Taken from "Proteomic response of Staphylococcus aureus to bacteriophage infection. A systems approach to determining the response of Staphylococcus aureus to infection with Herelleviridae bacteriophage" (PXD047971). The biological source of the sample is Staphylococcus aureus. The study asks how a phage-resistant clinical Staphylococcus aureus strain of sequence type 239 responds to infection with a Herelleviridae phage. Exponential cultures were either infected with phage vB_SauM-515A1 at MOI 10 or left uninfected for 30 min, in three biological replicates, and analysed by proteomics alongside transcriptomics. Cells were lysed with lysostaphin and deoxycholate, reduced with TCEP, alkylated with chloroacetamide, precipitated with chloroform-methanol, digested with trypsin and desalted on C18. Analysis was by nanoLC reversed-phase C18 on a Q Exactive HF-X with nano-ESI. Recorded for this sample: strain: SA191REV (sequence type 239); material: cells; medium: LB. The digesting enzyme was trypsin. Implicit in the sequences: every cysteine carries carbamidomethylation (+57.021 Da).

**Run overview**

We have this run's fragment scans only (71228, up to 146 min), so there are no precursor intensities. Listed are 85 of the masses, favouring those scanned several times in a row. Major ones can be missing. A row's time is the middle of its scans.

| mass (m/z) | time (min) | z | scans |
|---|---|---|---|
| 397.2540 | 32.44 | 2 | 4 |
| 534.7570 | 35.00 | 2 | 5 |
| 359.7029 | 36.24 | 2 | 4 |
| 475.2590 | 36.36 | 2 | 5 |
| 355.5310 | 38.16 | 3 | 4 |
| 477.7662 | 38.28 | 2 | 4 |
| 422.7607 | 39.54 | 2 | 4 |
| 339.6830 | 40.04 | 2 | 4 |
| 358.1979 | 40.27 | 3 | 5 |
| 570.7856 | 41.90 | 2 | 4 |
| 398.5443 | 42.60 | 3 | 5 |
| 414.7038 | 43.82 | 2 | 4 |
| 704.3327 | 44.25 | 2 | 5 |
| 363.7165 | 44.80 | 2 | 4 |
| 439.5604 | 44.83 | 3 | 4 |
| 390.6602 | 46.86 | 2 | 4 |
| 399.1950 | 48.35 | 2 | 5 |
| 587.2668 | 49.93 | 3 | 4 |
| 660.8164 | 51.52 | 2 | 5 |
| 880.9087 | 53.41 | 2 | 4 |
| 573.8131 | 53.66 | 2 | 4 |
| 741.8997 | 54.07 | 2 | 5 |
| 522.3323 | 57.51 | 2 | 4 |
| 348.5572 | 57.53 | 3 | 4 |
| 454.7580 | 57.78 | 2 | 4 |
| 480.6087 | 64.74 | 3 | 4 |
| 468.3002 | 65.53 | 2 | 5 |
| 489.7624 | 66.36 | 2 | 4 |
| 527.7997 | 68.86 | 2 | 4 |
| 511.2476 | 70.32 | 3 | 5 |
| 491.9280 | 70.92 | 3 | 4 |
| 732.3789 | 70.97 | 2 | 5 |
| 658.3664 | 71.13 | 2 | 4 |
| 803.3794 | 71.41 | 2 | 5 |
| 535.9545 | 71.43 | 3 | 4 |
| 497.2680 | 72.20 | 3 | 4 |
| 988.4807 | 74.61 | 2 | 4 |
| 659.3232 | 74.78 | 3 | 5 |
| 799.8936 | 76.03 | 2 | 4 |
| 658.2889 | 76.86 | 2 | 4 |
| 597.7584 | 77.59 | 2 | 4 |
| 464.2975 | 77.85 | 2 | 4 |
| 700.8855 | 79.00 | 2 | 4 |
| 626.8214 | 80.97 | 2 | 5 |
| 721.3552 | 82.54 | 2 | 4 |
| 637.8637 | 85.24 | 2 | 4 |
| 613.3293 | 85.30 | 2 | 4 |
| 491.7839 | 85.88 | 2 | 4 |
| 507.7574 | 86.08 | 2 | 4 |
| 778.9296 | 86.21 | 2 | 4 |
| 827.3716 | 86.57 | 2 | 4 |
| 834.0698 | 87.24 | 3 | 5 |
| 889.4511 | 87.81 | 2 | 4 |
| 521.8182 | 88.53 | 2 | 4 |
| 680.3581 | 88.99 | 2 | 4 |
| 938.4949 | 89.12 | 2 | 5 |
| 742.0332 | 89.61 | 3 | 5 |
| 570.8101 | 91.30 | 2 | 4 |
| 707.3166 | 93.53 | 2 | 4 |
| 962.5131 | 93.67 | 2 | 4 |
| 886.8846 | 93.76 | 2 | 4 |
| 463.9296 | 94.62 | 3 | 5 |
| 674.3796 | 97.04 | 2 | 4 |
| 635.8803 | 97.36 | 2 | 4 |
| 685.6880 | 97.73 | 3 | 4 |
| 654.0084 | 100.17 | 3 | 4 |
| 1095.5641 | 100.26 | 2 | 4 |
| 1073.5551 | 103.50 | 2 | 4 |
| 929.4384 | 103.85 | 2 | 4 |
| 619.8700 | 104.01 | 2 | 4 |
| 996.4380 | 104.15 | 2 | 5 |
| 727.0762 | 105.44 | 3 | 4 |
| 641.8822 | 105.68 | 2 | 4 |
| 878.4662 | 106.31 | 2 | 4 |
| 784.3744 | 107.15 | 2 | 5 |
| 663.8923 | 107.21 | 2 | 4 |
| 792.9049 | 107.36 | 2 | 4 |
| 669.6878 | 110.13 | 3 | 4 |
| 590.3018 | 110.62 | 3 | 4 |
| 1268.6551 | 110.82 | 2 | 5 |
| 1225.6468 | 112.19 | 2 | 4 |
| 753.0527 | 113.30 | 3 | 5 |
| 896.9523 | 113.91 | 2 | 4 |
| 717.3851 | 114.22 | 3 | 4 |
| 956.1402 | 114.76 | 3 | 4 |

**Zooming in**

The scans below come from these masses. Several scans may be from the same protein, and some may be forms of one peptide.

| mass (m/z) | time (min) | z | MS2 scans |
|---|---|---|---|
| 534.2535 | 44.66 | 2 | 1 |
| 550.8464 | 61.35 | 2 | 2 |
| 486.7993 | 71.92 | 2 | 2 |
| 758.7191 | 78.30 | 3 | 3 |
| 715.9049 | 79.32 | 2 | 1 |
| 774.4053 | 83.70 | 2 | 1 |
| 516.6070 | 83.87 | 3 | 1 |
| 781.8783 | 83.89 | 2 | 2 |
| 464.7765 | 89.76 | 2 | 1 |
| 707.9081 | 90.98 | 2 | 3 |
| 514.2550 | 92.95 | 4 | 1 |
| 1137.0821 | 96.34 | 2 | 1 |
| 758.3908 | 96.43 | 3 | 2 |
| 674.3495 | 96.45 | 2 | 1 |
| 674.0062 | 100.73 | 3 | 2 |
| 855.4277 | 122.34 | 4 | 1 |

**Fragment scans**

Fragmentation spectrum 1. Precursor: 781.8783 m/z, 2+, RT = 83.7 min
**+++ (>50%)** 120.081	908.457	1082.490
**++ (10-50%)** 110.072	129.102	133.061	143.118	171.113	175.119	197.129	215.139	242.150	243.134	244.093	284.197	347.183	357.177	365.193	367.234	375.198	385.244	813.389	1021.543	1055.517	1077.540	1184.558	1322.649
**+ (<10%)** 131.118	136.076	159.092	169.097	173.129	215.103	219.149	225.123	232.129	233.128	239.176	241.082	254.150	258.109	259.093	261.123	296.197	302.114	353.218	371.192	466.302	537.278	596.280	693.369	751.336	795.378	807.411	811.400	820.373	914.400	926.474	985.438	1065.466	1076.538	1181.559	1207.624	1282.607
Peak assignments:
y1+: 133.061
y2+: 232.129
b3+: 365.193
b7+: 813.389
b8+: 926.474
b9+: 1055.517
b10+: 1184.558
y2-NH3+: 215.103
y7-NH3+: 820.373
b3-H2O+: 347.183
b7-H2O+: 795.378
b8-H2O+: 908.457
immonium H: 110.072
immonium F: 120.081
immonium Y: 136.076
Best hit: NIHPTYSLEEFVN, very strong, 99%
From: 6-phosphogluconate dehydrogenase, decarboxylating (gnd, P63334)

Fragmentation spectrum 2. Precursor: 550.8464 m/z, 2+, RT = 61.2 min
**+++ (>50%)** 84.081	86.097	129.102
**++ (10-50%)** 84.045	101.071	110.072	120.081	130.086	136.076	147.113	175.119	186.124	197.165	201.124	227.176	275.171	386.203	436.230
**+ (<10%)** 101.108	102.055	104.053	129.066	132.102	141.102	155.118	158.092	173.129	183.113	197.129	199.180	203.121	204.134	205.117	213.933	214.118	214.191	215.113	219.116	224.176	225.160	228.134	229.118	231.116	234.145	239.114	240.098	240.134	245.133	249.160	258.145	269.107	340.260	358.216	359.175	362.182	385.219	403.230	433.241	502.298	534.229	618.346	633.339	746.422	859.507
Peak assignments:
y1+: 147.113
y2+: 204.134
y3+: 275.171
y4+: 403.230
y5+: 502.298
y6+: 633.339
y7+: 746.422
y8+: 859.507
y1-H2O+: 129.102
y1-NH3+: 130.086
y2-H2O+: 186.124
y3-NH3+: 258.145
y4-H2O+: 385.219
y4-NH3+: 386.203
b2-H2O+: 224.176
b2-NH3+: 225.160
a1+: 101.108
a2+: 214.191
int(ILL): 340.260
int(LLM): 358.216
int(MVQ): 359.175
immonium Q-NH3: 84.045
immonium K-NH3: 84.081
immonium L/I: 86.097
immonium Q: 101.071
immonium M: 104.053
Best hit: KILLMVQAGK, very strong, 99%
From: 6-phosphogluconate dehydrogenase, decarboxylating (gnd, P63334)

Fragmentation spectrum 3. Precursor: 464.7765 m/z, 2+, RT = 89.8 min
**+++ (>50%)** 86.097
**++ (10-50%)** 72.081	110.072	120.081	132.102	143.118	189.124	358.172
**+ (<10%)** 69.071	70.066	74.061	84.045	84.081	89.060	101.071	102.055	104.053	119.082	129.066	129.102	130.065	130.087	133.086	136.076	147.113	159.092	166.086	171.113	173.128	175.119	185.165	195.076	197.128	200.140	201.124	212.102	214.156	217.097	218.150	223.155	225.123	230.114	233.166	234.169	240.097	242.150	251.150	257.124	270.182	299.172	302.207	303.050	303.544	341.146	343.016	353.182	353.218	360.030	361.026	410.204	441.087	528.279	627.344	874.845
Peak assignments:
y1+: 132.102
y2+: 189.124
y3+: 302.207
b2+: 230.114
b3+: 358.172
b5+: 528.279
b6+: 627.344
y2-H2O+: 171.113
b2-H2O+: 212.102
b3-NH3+: 341.146
a1+: 74.061
int(QI-CO): 214.156
int(QI): 242.150
int(QQ): 257.124
int(IGV): 270.182
int(QIG): 299.172
immonium V: 72.081
immonium Q-NH3: 84.045
immonium L/I: 86.097
immonium Q: 101.071
Best hit: TQQIGVIGL, very strong, 99%
From: 6-phosphogluconate dehydrogenase, decarboxylating (gnd, P63334)

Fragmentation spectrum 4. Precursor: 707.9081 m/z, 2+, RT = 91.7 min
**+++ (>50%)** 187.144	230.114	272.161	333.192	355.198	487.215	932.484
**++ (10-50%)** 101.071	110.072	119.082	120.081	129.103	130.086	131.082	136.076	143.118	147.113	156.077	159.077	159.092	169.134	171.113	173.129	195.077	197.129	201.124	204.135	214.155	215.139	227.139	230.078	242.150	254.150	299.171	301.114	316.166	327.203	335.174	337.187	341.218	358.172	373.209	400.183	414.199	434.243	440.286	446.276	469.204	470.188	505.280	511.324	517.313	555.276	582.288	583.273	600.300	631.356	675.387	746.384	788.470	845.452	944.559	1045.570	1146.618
Relative to scan 3, the neutral mass is about 486.26 Da heavier. Shared peaks include that scan's b2+ and b3+. Shifted by that mass: that scan's y2+ to 675.387 (y7+ here), y3+ to 788.470 (y8+ here).
Peak assignments:
y1+: 147.113
y2+: 204.135
y3+: 335.174
y4+: 434.243
y5+: 505.280
y7+: 675.387
y8+: 788.470
y10+: 944.559
b2+: 230.114
b3+: 358.172
y1-H2O+: 129.103
y1-NH3+: 130.086
immonium Q: 101.071
Best hit: TQQIGVIGLAVMGK, strong, 90%
From: 6-phosphogluconate dehydrogenase, decarboxylating (gnd, P63334)

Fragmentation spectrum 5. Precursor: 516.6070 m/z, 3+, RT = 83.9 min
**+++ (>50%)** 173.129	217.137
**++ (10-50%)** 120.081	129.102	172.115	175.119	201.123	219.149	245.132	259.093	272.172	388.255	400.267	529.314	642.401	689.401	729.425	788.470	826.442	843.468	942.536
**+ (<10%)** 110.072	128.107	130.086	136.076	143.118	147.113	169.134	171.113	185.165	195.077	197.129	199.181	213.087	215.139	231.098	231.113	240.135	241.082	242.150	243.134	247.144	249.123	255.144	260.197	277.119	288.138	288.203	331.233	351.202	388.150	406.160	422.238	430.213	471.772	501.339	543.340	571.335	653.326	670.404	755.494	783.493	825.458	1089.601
Peak assignments:
y1+: 175.119
y2+: 272.172
y3+: 400.267
y4+: 529.314
y6+: 729.425
y7+: 843.468
y7++: 422.238
y8+: 942.536
y8++: 471.772
y9+: 1089.601
b2+: 201.123
y2-NH3+: 255.144
y7-H2O+: 825.458
y7-NH3+: 826.442
a2+: 173.129
int(LE-CO): 215.139
int(FV-CO): 219.149
int(EE-CO): 231.098
int(EE-H2O): 241.082
int(LE): 243.134
int(FV): 247.144
int(EF-CO): 249.123
int(EE): 259.093
int(EF): 277.119
int(EEF-H2O): 388.150
int(EEF): 406.160
immonium F: 120.081
Best hit: SLEEFVNSLEKPR, very strong, 99%
From: 6-phosphogluconate dehydrogenase, decarboxylating (gnd, P63334)

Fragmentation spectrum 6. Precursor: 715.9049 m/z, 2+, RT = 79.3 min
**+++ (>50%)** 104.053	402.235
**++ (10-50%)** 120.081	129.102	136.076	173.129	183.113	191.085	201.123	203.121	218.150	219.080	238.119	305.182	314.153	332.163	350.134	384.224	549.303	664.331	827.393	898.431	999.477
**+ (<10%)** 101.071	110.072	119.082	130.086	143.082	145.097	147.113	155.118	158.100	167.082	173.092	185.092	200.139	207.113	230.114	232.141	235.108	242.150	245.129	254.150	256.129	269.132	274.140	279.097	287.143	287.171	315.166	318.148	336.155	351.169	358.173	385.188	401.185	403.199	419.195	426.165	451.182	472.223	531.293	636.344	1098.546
Compared with scan 4, this peptide measures about 15.99 Da heavier. Recurring here: that scan's b2+, b3+ and y1+. Shifted by that mass: scan 4's y3+ to 351.169.
Peak assignments:
y1+: 147.113
y3+: 351.169
b2+: 230.114
b3+: 358.173
y1-H2O+: 129.102
y1-NH3+: 130.086
y3-CH4SO+: 287.171
immonium Q: 101.071
immonium M: 104.053
Best hit: TQQIGVIGLAVM(ox)GK, strong, 90%
From: 6-phosphogluconate dehydrogenase, decarboxylating (gnd, P63334)

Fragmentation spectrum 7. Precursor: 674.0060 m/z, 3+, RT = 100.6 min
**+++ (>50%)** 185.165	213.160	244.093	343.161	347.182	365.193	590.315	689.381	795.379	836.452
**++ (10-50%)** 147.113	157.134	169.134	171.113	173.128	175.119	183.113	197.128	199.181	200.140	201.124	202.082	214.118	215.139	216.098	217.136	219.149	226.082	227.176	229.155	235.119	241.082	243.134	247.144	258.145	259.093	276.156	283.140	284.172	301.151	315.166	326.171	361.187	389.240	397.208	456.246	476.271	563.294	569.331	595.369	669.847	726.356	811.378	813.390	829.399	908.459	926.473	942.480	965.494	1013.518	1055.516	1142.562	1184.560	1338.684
Compared with scan 1, this peptide measures about 457.25 Da heavier. Recurring here: that scan's b3+, b7+, b8+, b9+ and b10+. Shifted by that mass: scan 1's y1+ to 590.315 (y5+ here), y2+ to 689.381 (y6+ here).
Peak assignments:
y1+: 147.113
y2+: 276.156
y3+: 389.240
y4+: 476.271
y5+: 590.315
y6+: 689.381
y7+: 836.452
y8+: 965.494
b3+: 365.193
b5+: 563.294
b6+: 726.356
b7+: 813.390
b8+: 926.473
b9+: 1055.516
b10+: 1184.560
y2-H2O+: 258.145
b3-H2O+: 347.182
b7-H2O+: 795.379
b8-H2O+: 908.459
a2+: 200.140
int(SL-CO): 173.128
int(SL-H2O): 183.113
int(SL): 201.124
int(NS): 202.082
int(VN): 214.118
int(LE-CO): 215.139
int(FV-CO): 219.149
int(HP): 235.119
int(EE-H2O): 241.082
int(LE): 243.134
int(FV): 247.144
int(EE): 259.093
int(VNS-H2O): 283.140
int(VNS): 301.151
int(NSL): 315.166
int(FVN): 361.187
Best hit: NIHPTYSLEEFVNSLEK, very strong, 99%
From: 6-phosphogluconate dehydrogenase, decarboxylating (gnd, P63334)

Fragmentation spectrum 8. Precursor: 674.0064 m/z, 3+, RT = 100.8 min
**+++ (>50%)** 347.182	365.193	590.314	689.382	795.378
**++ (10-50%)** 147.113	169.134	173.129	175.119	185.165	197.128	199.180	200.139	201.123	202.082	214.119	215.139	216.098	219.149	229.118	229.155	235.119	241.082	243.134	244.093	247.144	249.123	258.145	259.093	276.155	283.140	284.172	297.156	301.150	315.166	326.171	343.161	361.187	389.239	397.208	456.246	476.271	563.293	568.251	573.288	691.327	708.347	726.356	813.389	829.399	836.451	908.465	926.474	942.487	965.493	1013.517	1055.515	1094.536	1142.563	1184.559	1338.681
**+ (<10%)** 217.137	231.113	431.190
The same precursor as scan 7 and at about the same time. Recurring here: scan 7's y1+, y2+, y3+, y4+, y5+, y6+, y7+ and y8+.
Peak assignments:
y1+: 147.113
y2+: 276.155
y3+: 389.239
y4+: 476.271
y5+: 590.314
y6+: 689.382
y7+: 836.451
y8+: 965.493
y9+: 1094.536
b3+: 365.193
b5+: 563.293
b6+: 726.356
b7+: 813.389
b8+: 926.474
b9+: 1055.515
b10+: 1184.559
y2-H2O+: 258.145
y5-NH3+: 573.288
b3-H2O+: 347.182
b6-H2O+: 708.347
b7-H2O+: 795.378
b8-H2O+: 908.465
a2+: 200.139
int(SL-CO): 173.129
int(SL): 201.123
int(NS): 202.082
int(VN): 214.119
int(LE-CO): 215.139
int(FV-CO): 219.149
int(HP): 235.119
int(EE-H2O): 241.082
int(LE): 243.134
int(FV): 247.144
int(EE): 259.093
int(VNS-H2O): 283.140
int(NSL-H2O): 297.156
int(VNS): 301.150
int(NSL): 315.166
int(FVN): 361.187
int(PTYSLE): 691.327
Best hit: NIHPTYSLEEFVNSLEK, very strong, 99%
From: 6-phosphogluconate dehydrogenase, decarboxylating (gnd, P63334)

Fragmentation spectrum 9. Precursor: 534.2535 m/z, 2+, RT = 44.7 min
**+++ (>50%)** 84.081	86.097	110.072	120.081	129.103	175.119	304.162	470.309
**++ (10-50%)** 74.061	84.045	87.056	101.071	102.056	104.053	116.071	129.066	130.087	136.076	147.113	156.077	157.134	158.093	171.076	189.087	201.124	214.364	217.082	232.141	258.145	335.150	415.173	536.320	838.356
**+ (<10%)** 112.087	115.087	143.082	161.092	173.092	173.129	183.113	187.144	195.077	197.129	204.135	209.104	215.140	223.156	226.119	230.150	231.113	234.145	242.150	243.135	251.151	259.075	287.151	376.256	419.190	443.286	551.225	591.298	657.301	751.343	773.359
Peak assignments:
y1+: 147.113
y2+: 234.145
y5+: 591.298
b2+: 217.082
y1-H2O+: 129.103
y1-NH3+: 130.087
y5-H2O++: 287.151
a1+: 74.061
a2+: 189.087
immonium E-H2O: 84.045
immonium K-NH3: 84.081
immonium L/I: 86.097
immonium E: 102.056
immonium M: 104.053
Best hit: TDLM(ox)VEESK, strong, 90%
From: 6-phosphogluconate dehydrogenase, decarboxylating (gnd, P63334)

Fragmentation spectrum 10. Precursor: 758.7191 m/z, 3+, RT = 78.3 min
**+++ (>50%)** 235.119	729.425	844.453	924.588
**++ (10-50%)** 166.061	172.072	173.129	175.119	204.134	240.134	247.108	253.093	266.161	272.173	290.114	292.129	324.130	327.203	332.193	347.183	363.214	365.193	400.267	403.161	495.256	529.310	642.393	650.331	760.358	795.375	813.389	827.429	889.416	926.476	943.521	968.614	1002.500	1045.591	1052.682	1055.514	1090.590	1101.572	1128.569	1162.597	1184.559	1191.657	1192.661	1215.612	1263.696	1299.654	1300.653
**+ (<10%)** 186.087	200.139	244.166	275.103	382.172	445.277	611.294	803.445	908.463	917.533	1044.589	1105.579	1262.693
Relative to scan 8, this peptide measures about 254.14 Da heavier. The peaks in common include scan 8's b3+, b7+, b8+, b9+ and b10+. Shifted by that mass: scan 8's y5+ to 844.453 (y7+ here), y6+ to 943.521 (y8+ here), y7+ to 1090.590 (y9+ here).
Peak assignments:
y1+: 175.119
y2+: 272.173
y3+: 400.267
y4+: 529.310
y5+: 642.393
y6+: 729.425
y7+: 844.453
y8+: 943.521
y9+: 1090.590
b3+: 365.193
b7+: 813.389
b8+: 926.476
b9+: 1055.514
b10+: 1184.559
y7-NH3+: 827.429
b3-H2O+: 347.183
b7-H2O+: 795.375
b8-H2O+: 908.463
a2+: 200.139
Best hit: NIHPTYSLEEFVN(deam)SLEKPR, very strong, 99%
From: 6-phosphogluconate dehydrogenase, decarboxylating (gnd, P63334)

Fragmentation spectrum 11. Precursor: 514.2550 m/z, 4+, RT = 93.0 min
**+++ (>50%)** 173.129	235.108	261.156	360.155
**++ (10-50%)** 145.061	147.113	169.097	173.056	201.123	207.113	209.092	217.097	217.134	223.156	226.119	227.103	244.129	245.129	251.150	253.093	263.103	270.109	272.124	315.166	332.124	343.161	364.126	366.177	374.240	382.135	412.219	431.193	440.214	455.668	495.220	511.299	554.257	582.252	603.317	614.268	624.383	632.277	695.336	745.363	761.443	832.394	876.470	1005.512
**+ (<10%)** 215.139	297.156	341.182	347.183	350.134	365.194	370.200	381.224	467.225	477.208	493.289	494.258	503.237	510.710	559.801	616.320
Peak assignments: -
Best hit: unidentified

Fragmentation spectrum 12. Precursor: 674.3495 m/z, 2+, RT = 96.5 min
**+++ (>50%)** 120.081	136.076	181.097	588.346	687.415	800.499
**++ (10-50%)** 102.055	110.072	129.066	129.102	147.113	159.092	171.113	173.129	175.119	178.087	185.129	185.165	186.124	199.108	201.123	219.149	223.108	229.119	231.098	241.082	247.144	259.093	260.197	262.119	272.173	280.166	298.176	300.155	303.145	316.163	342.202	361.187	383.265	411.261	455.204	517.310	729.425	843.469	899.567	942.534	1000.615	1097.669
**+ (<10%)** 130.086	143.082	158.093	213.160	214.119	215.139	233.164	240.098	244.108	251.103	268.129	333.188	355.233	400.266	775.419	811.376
Compared with scan 5, this peptide measures about 200.11 Da lighter. Shared peaks include that scan's y1+, y2+, y3+, y6+, y7+ and y8+.
Peak assignments:
y1+: 175.119
y2+: 272.173
y3+: 400.266
y6+: 729.425
y7+: 843.469
y8+: 942.534
b2+: 259.093
y1-NH3+: 158.093
b2-H2O+: 241.082
a1+: 102.055
a2+: 231.098
immonium F: 120.081
Best hit: EEFVNSLEKPR, strong, 90%
From: 6-phosphogluconate dehydrogenase, decarboxylating (gnd, P63334)

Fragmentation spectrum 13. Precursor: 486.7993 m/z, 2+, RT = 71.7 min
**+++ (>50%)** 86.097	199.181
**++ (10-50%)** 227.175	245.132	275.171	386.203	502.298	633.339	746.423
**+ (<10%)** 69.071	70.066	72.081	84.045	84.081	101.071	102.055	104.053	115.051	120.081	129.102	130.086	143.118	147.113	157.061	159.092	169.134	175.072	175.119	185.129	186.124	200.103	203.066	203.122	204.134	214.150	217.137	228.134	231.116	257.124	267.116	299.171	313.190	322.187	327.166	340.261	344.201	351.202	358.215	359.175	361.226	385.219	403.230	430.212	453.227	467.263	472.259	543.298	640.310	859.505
Compared with scan 2, the neutral mass is about 128.09 Da lighter. The peaks in common include scan 2's y1+, y2+, y3+, y4+, y5+, y6+, y7+ and y8+.
Peak assignments:
y1+: 147.113
y2+: 204.134
y3+: 275.171
y4+: 403.230
y5+: 502.298
y6+: 633.339
y7+: 746.423
y8+: 859.505
b2+: 227.175
b3+: 340.261
y1-H2O+: 129.102
y1-NH3+: 130.086
y2-H2O+: 186.124
y4-H2O+: 385.219
y4-NH3+: 386.203
a2+: 199.181
int(QA): 200.103
int(MV-CO): 203.122
int(LM-CO): 217.137
int(VQ): 228.134
int(MV): 231.116
int(LM): 245.132
int(QAG): 257.124
int(VQA): 299.171
int(LMV): 344.201
int(LLM): 358.215
int(MVQ): 359.175
int(MVQA): 430.212
int(LMVQ): 472.259
immonium V: 72.081
immonium Q-NH3: 84.045
immonium K-NH3: 84.081
immonium L/I: 86.097
immonium Q: 101.071
immonium M: 104.053
Best hit: ILLMVQAGK, very strong, 99%
From: 6-phosphogluconate dehydrogenase, decarboxylating (gnd, P63334)

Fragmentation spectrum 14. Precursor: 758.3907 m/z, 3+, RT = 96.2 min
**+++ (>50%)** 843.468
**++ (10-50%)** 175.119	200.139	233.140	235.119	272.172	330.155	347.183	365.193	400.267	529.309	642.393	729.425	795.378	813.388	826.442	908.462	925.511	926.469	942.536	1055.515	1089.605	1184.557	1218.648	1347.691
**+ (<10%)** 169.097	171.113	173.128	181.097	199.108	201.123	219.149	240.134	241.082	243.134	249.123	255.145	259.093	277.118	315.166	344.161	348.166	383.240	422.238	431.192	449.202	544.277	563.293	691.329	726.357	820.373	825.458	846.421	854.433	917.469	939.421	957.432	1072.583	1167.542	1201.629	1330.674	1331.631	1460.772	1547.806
Relative to scan 10, the neutral mass is about 0.99 Da lighter. Shared peaks include scan 10's b9+, b10+, y1+, y2+, y3+, y4+, y5+ and y6+. Shifted by that mass: that scan's y7+ to 843.468, y8+ to 942.536, y9+ to 1089.605.
Peak assignments:
y1+: 175.119
y2+: 272.172
y3+: 400.267
y4+: 529.309
y5+: 642.393
y6+: 729.425
y7+: 843.468
y7++: 422.238
y8+: 942.536
y9+: 1089.605
y10+: 1218.648
y11+: 1347.691
y12+: 1460.772
y13+: 1547.806
b3+: 365.193
b5+: 563.293
b6+: 726.357
b7+: 813.388
b8+: 926.469
b9+: 1055.515
b10+: 1184.557
b11+: 1331.631
y2-NH3+: 255.145
y3-NH3+: 383.240
y7-H2O+: 825.458
y7-NH3+: 826.442
y8-NH3+: 925.511
y9-NH3+: 1072.583
y10-NH3+: 1201.629
y11-NH3+: 1330.674
b3-H2O+: 347.183
b3-NH3+: 348.166
b7-H2O+: 795.378
b8-H2O+: 908.462
b10-NH3+: 1167.542
a2+: 200.139
int(PT-CO): 171.113
int(SL-CO): 173.128
int(PT-H2O): 181.097
int(PT): 199.108
int(SL): 201.123
int(HP): 235.119
int(EE-H2O): 241.082
int(LE): 243.134
int(EF-CO): 249.123
int(EE): 259.093
int(EF): 277.118
int(NSL): 315.166
int(PTYS): 449.202
int(PTYSLE): 691.329
Best hit: NIHPTYSLEEFVNSLEKPR, very strong, 99%
From: 6-phosphogluconate dehydrogenase, decarboxylating (gnd, P63334)

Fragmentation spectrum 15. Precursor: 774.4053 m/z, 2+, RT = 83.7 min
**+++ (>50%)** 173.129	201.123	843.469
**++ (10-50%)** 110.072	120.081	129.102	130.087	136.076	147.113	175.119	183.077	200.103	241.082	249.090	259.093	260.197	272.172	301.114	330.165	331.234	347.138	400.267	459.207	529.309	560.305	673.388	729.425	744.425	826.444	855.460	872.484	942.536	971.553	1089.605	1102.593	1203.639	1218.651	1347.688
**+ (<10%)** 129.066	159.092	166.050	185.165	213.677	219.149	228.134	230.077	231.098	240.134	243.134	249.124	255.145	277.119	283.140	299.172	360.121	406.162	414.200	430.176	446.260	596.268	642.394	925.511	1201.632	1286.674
Same neutral mass as scan 5, in a different charge state and at about the same time. The peaks in common include scan 5's y1+, y2+, y3+, y4+, y6+, y7+, y8+ and y9+.
Peak assignments:
y1+: 175.119
y2+: 272.172
y3+: 400.267
y4+: 529.309
y5+: 642.394
y6+: 729.425
y7+: 843.469
y8+: 942.536
y9+: 1089.605
y10+: 1218.651
y11+: 1347.688
b2+: 201.123
b3+: 330.165
b4+: 459.207
y2-NH3+: 255.145
y7-NH3+: 826.444
y8-NH3+: 925.511
y10-NH3+: 1201.632
a2+: 173.129
int(EE-CO): 231.098
int(EE-H2O): 241.082
int(LE): 243.134
int(EF-CO): 249.124
int(EE): 259.093
int(EF): 277.119
int(EEF): 406.162
immonium F: 120.081
Best hit: SLEEFVNSLEKPR, very strong, 99%
From: 6-phosphogluconate dehydrogenase, decarboxylating (gnd, P63334)

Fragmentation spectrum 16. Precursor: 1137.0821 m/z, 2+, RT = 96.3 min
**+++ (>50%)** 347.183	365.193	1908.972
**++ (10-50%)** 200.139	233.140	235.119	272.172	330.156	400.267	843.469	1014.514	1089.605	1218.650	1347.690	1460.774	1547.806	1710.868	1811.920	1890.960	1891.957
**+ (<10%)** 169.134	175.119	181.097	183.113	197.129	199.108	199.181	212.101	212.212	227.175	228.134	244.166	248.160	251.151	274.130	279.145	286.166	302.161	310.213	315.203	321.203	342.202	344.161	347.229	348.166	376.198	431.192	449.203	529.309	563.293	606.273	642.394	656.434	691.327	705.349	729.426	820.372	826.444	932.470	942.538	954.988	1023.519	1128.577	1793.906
The same neutral mass as scan 14, in a different charge state and at about the same time. Recurring here: that scan's y6+, y7+, y8+, y9+, y10+, y11+, y12+ and y13+.
Peak assignments:
y1+: 175.119
y2+: 272.172
y3+: 400.267
y4+: 529.309
y5+: 642.394
y6+: 729.426
y7+: 843.469
y8+: 942.538
y9+: 1089.605
y10+: 1218.650
y11+: 1347.690
y12+: 1460.774
y13+: 1547.806
y14+: 1710.868
y15+: 1811.920
y16+: 1908.972
y16++: 954.988
y17++: 1023.519
b2+: 228.134
b3+: 365.193
b5+: 563.293
y7-NH3+: 826.444
y15-H2O+: 1793.906
y16-H2O+: 1890.960
y16-NH3+: 1891.957
y17-H2O++: 1014.514
b3-H2O+: 347.183
b3-NH3+: 348.166
a2+: 200.139
parent-NH3++: 1128.577
int(PT-H2O): 181.097
int(PT): 199.108
int(HP): 235.119
int(IH): 251.151
int(PTYS): 449.203
int(PTYSLE): 691.327
Best hit: NIHPTYSLEEFVNSLEKPR, very strong, 99%
From: 6-phosphogluconate dehydrogenase, decarboxylating (gnd, P63334)

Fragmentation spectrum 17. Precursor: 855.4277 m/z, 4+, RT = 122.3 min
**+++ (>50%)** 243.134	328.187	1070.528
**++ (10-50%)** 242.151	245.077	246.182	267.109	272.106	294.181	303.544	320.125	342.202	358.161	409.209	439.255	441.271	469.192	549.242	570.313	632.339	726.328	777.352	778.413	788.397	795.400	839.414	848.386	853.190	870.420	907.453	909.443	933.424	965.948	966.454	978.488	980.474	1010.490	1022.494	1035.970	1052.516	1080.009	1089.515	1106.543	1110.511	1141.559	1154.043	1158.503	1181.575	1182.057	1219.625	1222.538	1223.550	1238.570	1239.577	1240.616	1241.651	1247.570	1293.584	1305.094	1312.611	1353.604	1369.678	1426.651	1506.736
Peak assignments:
y5+: 632.339
y6+: 795.400
y7+: 909.443
y8+: 1010.490
y11+: 1238.570
y12+: 1353.604
b9-H2O+: 870.420
y11+ iso1: 1239.577
Best hit: ATDATIDSLLPLLDDGDILIDGGNTNYQDTIR, weak, 60%
From: 6-phosphogluconate dehydrogenase, decarboxylating (gnd, P63334), if the peptide is right

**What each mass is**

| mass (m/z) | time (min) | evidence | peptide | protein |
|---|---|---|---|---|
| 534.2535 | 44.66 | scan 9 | TDLM(ox)VEESK | gnd |
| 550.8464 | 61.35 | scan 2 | KILLMVQAGK | gnd |
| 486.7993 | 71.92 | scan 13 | ILLMVQAGK | gnd |
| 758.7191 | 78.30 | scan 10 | NIHPTYSLEEFVN(deam)SLEKPR | gnd |
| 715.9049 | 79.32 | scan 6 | TQQIGVIGLAVM(ox)GK | gnd |
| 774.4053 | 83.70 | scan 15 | SLEEFVNSLEKPR | gnd |
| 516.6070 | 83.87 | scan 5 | SLEEFVNSLEKPR | gnd |
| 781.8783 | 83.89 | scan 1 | NIHPTYSLEEFVN | gnd |
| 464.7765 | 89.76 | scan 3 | TQQIGVIGL | gnd |
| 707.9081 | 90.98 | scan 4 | TQQIGVIGLAVMGK | gnd |
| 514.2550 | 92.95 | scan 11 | unassigned | - |
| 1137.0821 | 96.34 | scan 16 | NIHPTYSLEEFVNSLEKPR | gnd |
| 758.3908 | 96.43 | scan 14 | NIHPTYSLEEFVNSLEKPR | gnd |
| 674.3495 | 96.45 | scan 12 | EEFVNSLEKPR | gnd |
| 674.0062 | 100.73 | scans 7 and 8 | NIHPTYSLEEFVNSLEK | gnd |
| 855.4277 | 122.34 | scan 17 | ATDATIDSLLPLLDDGDILIDGGNTNYQDTIR (uncertain) | gnd, if the peptide is right |

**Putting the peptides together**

- Scans 1, 2, 3, 4, 5, 6, 7, 8, 9, 10, 12, 13, 14, 15 and 16: 10 peptides of 6-phosphogluconate dehydrogenase, decarboxylating (gnd, P63334). These scans cover residues 2-15, 38-46 and 49-77 of its 468 residues. Scan 17 may belong here too.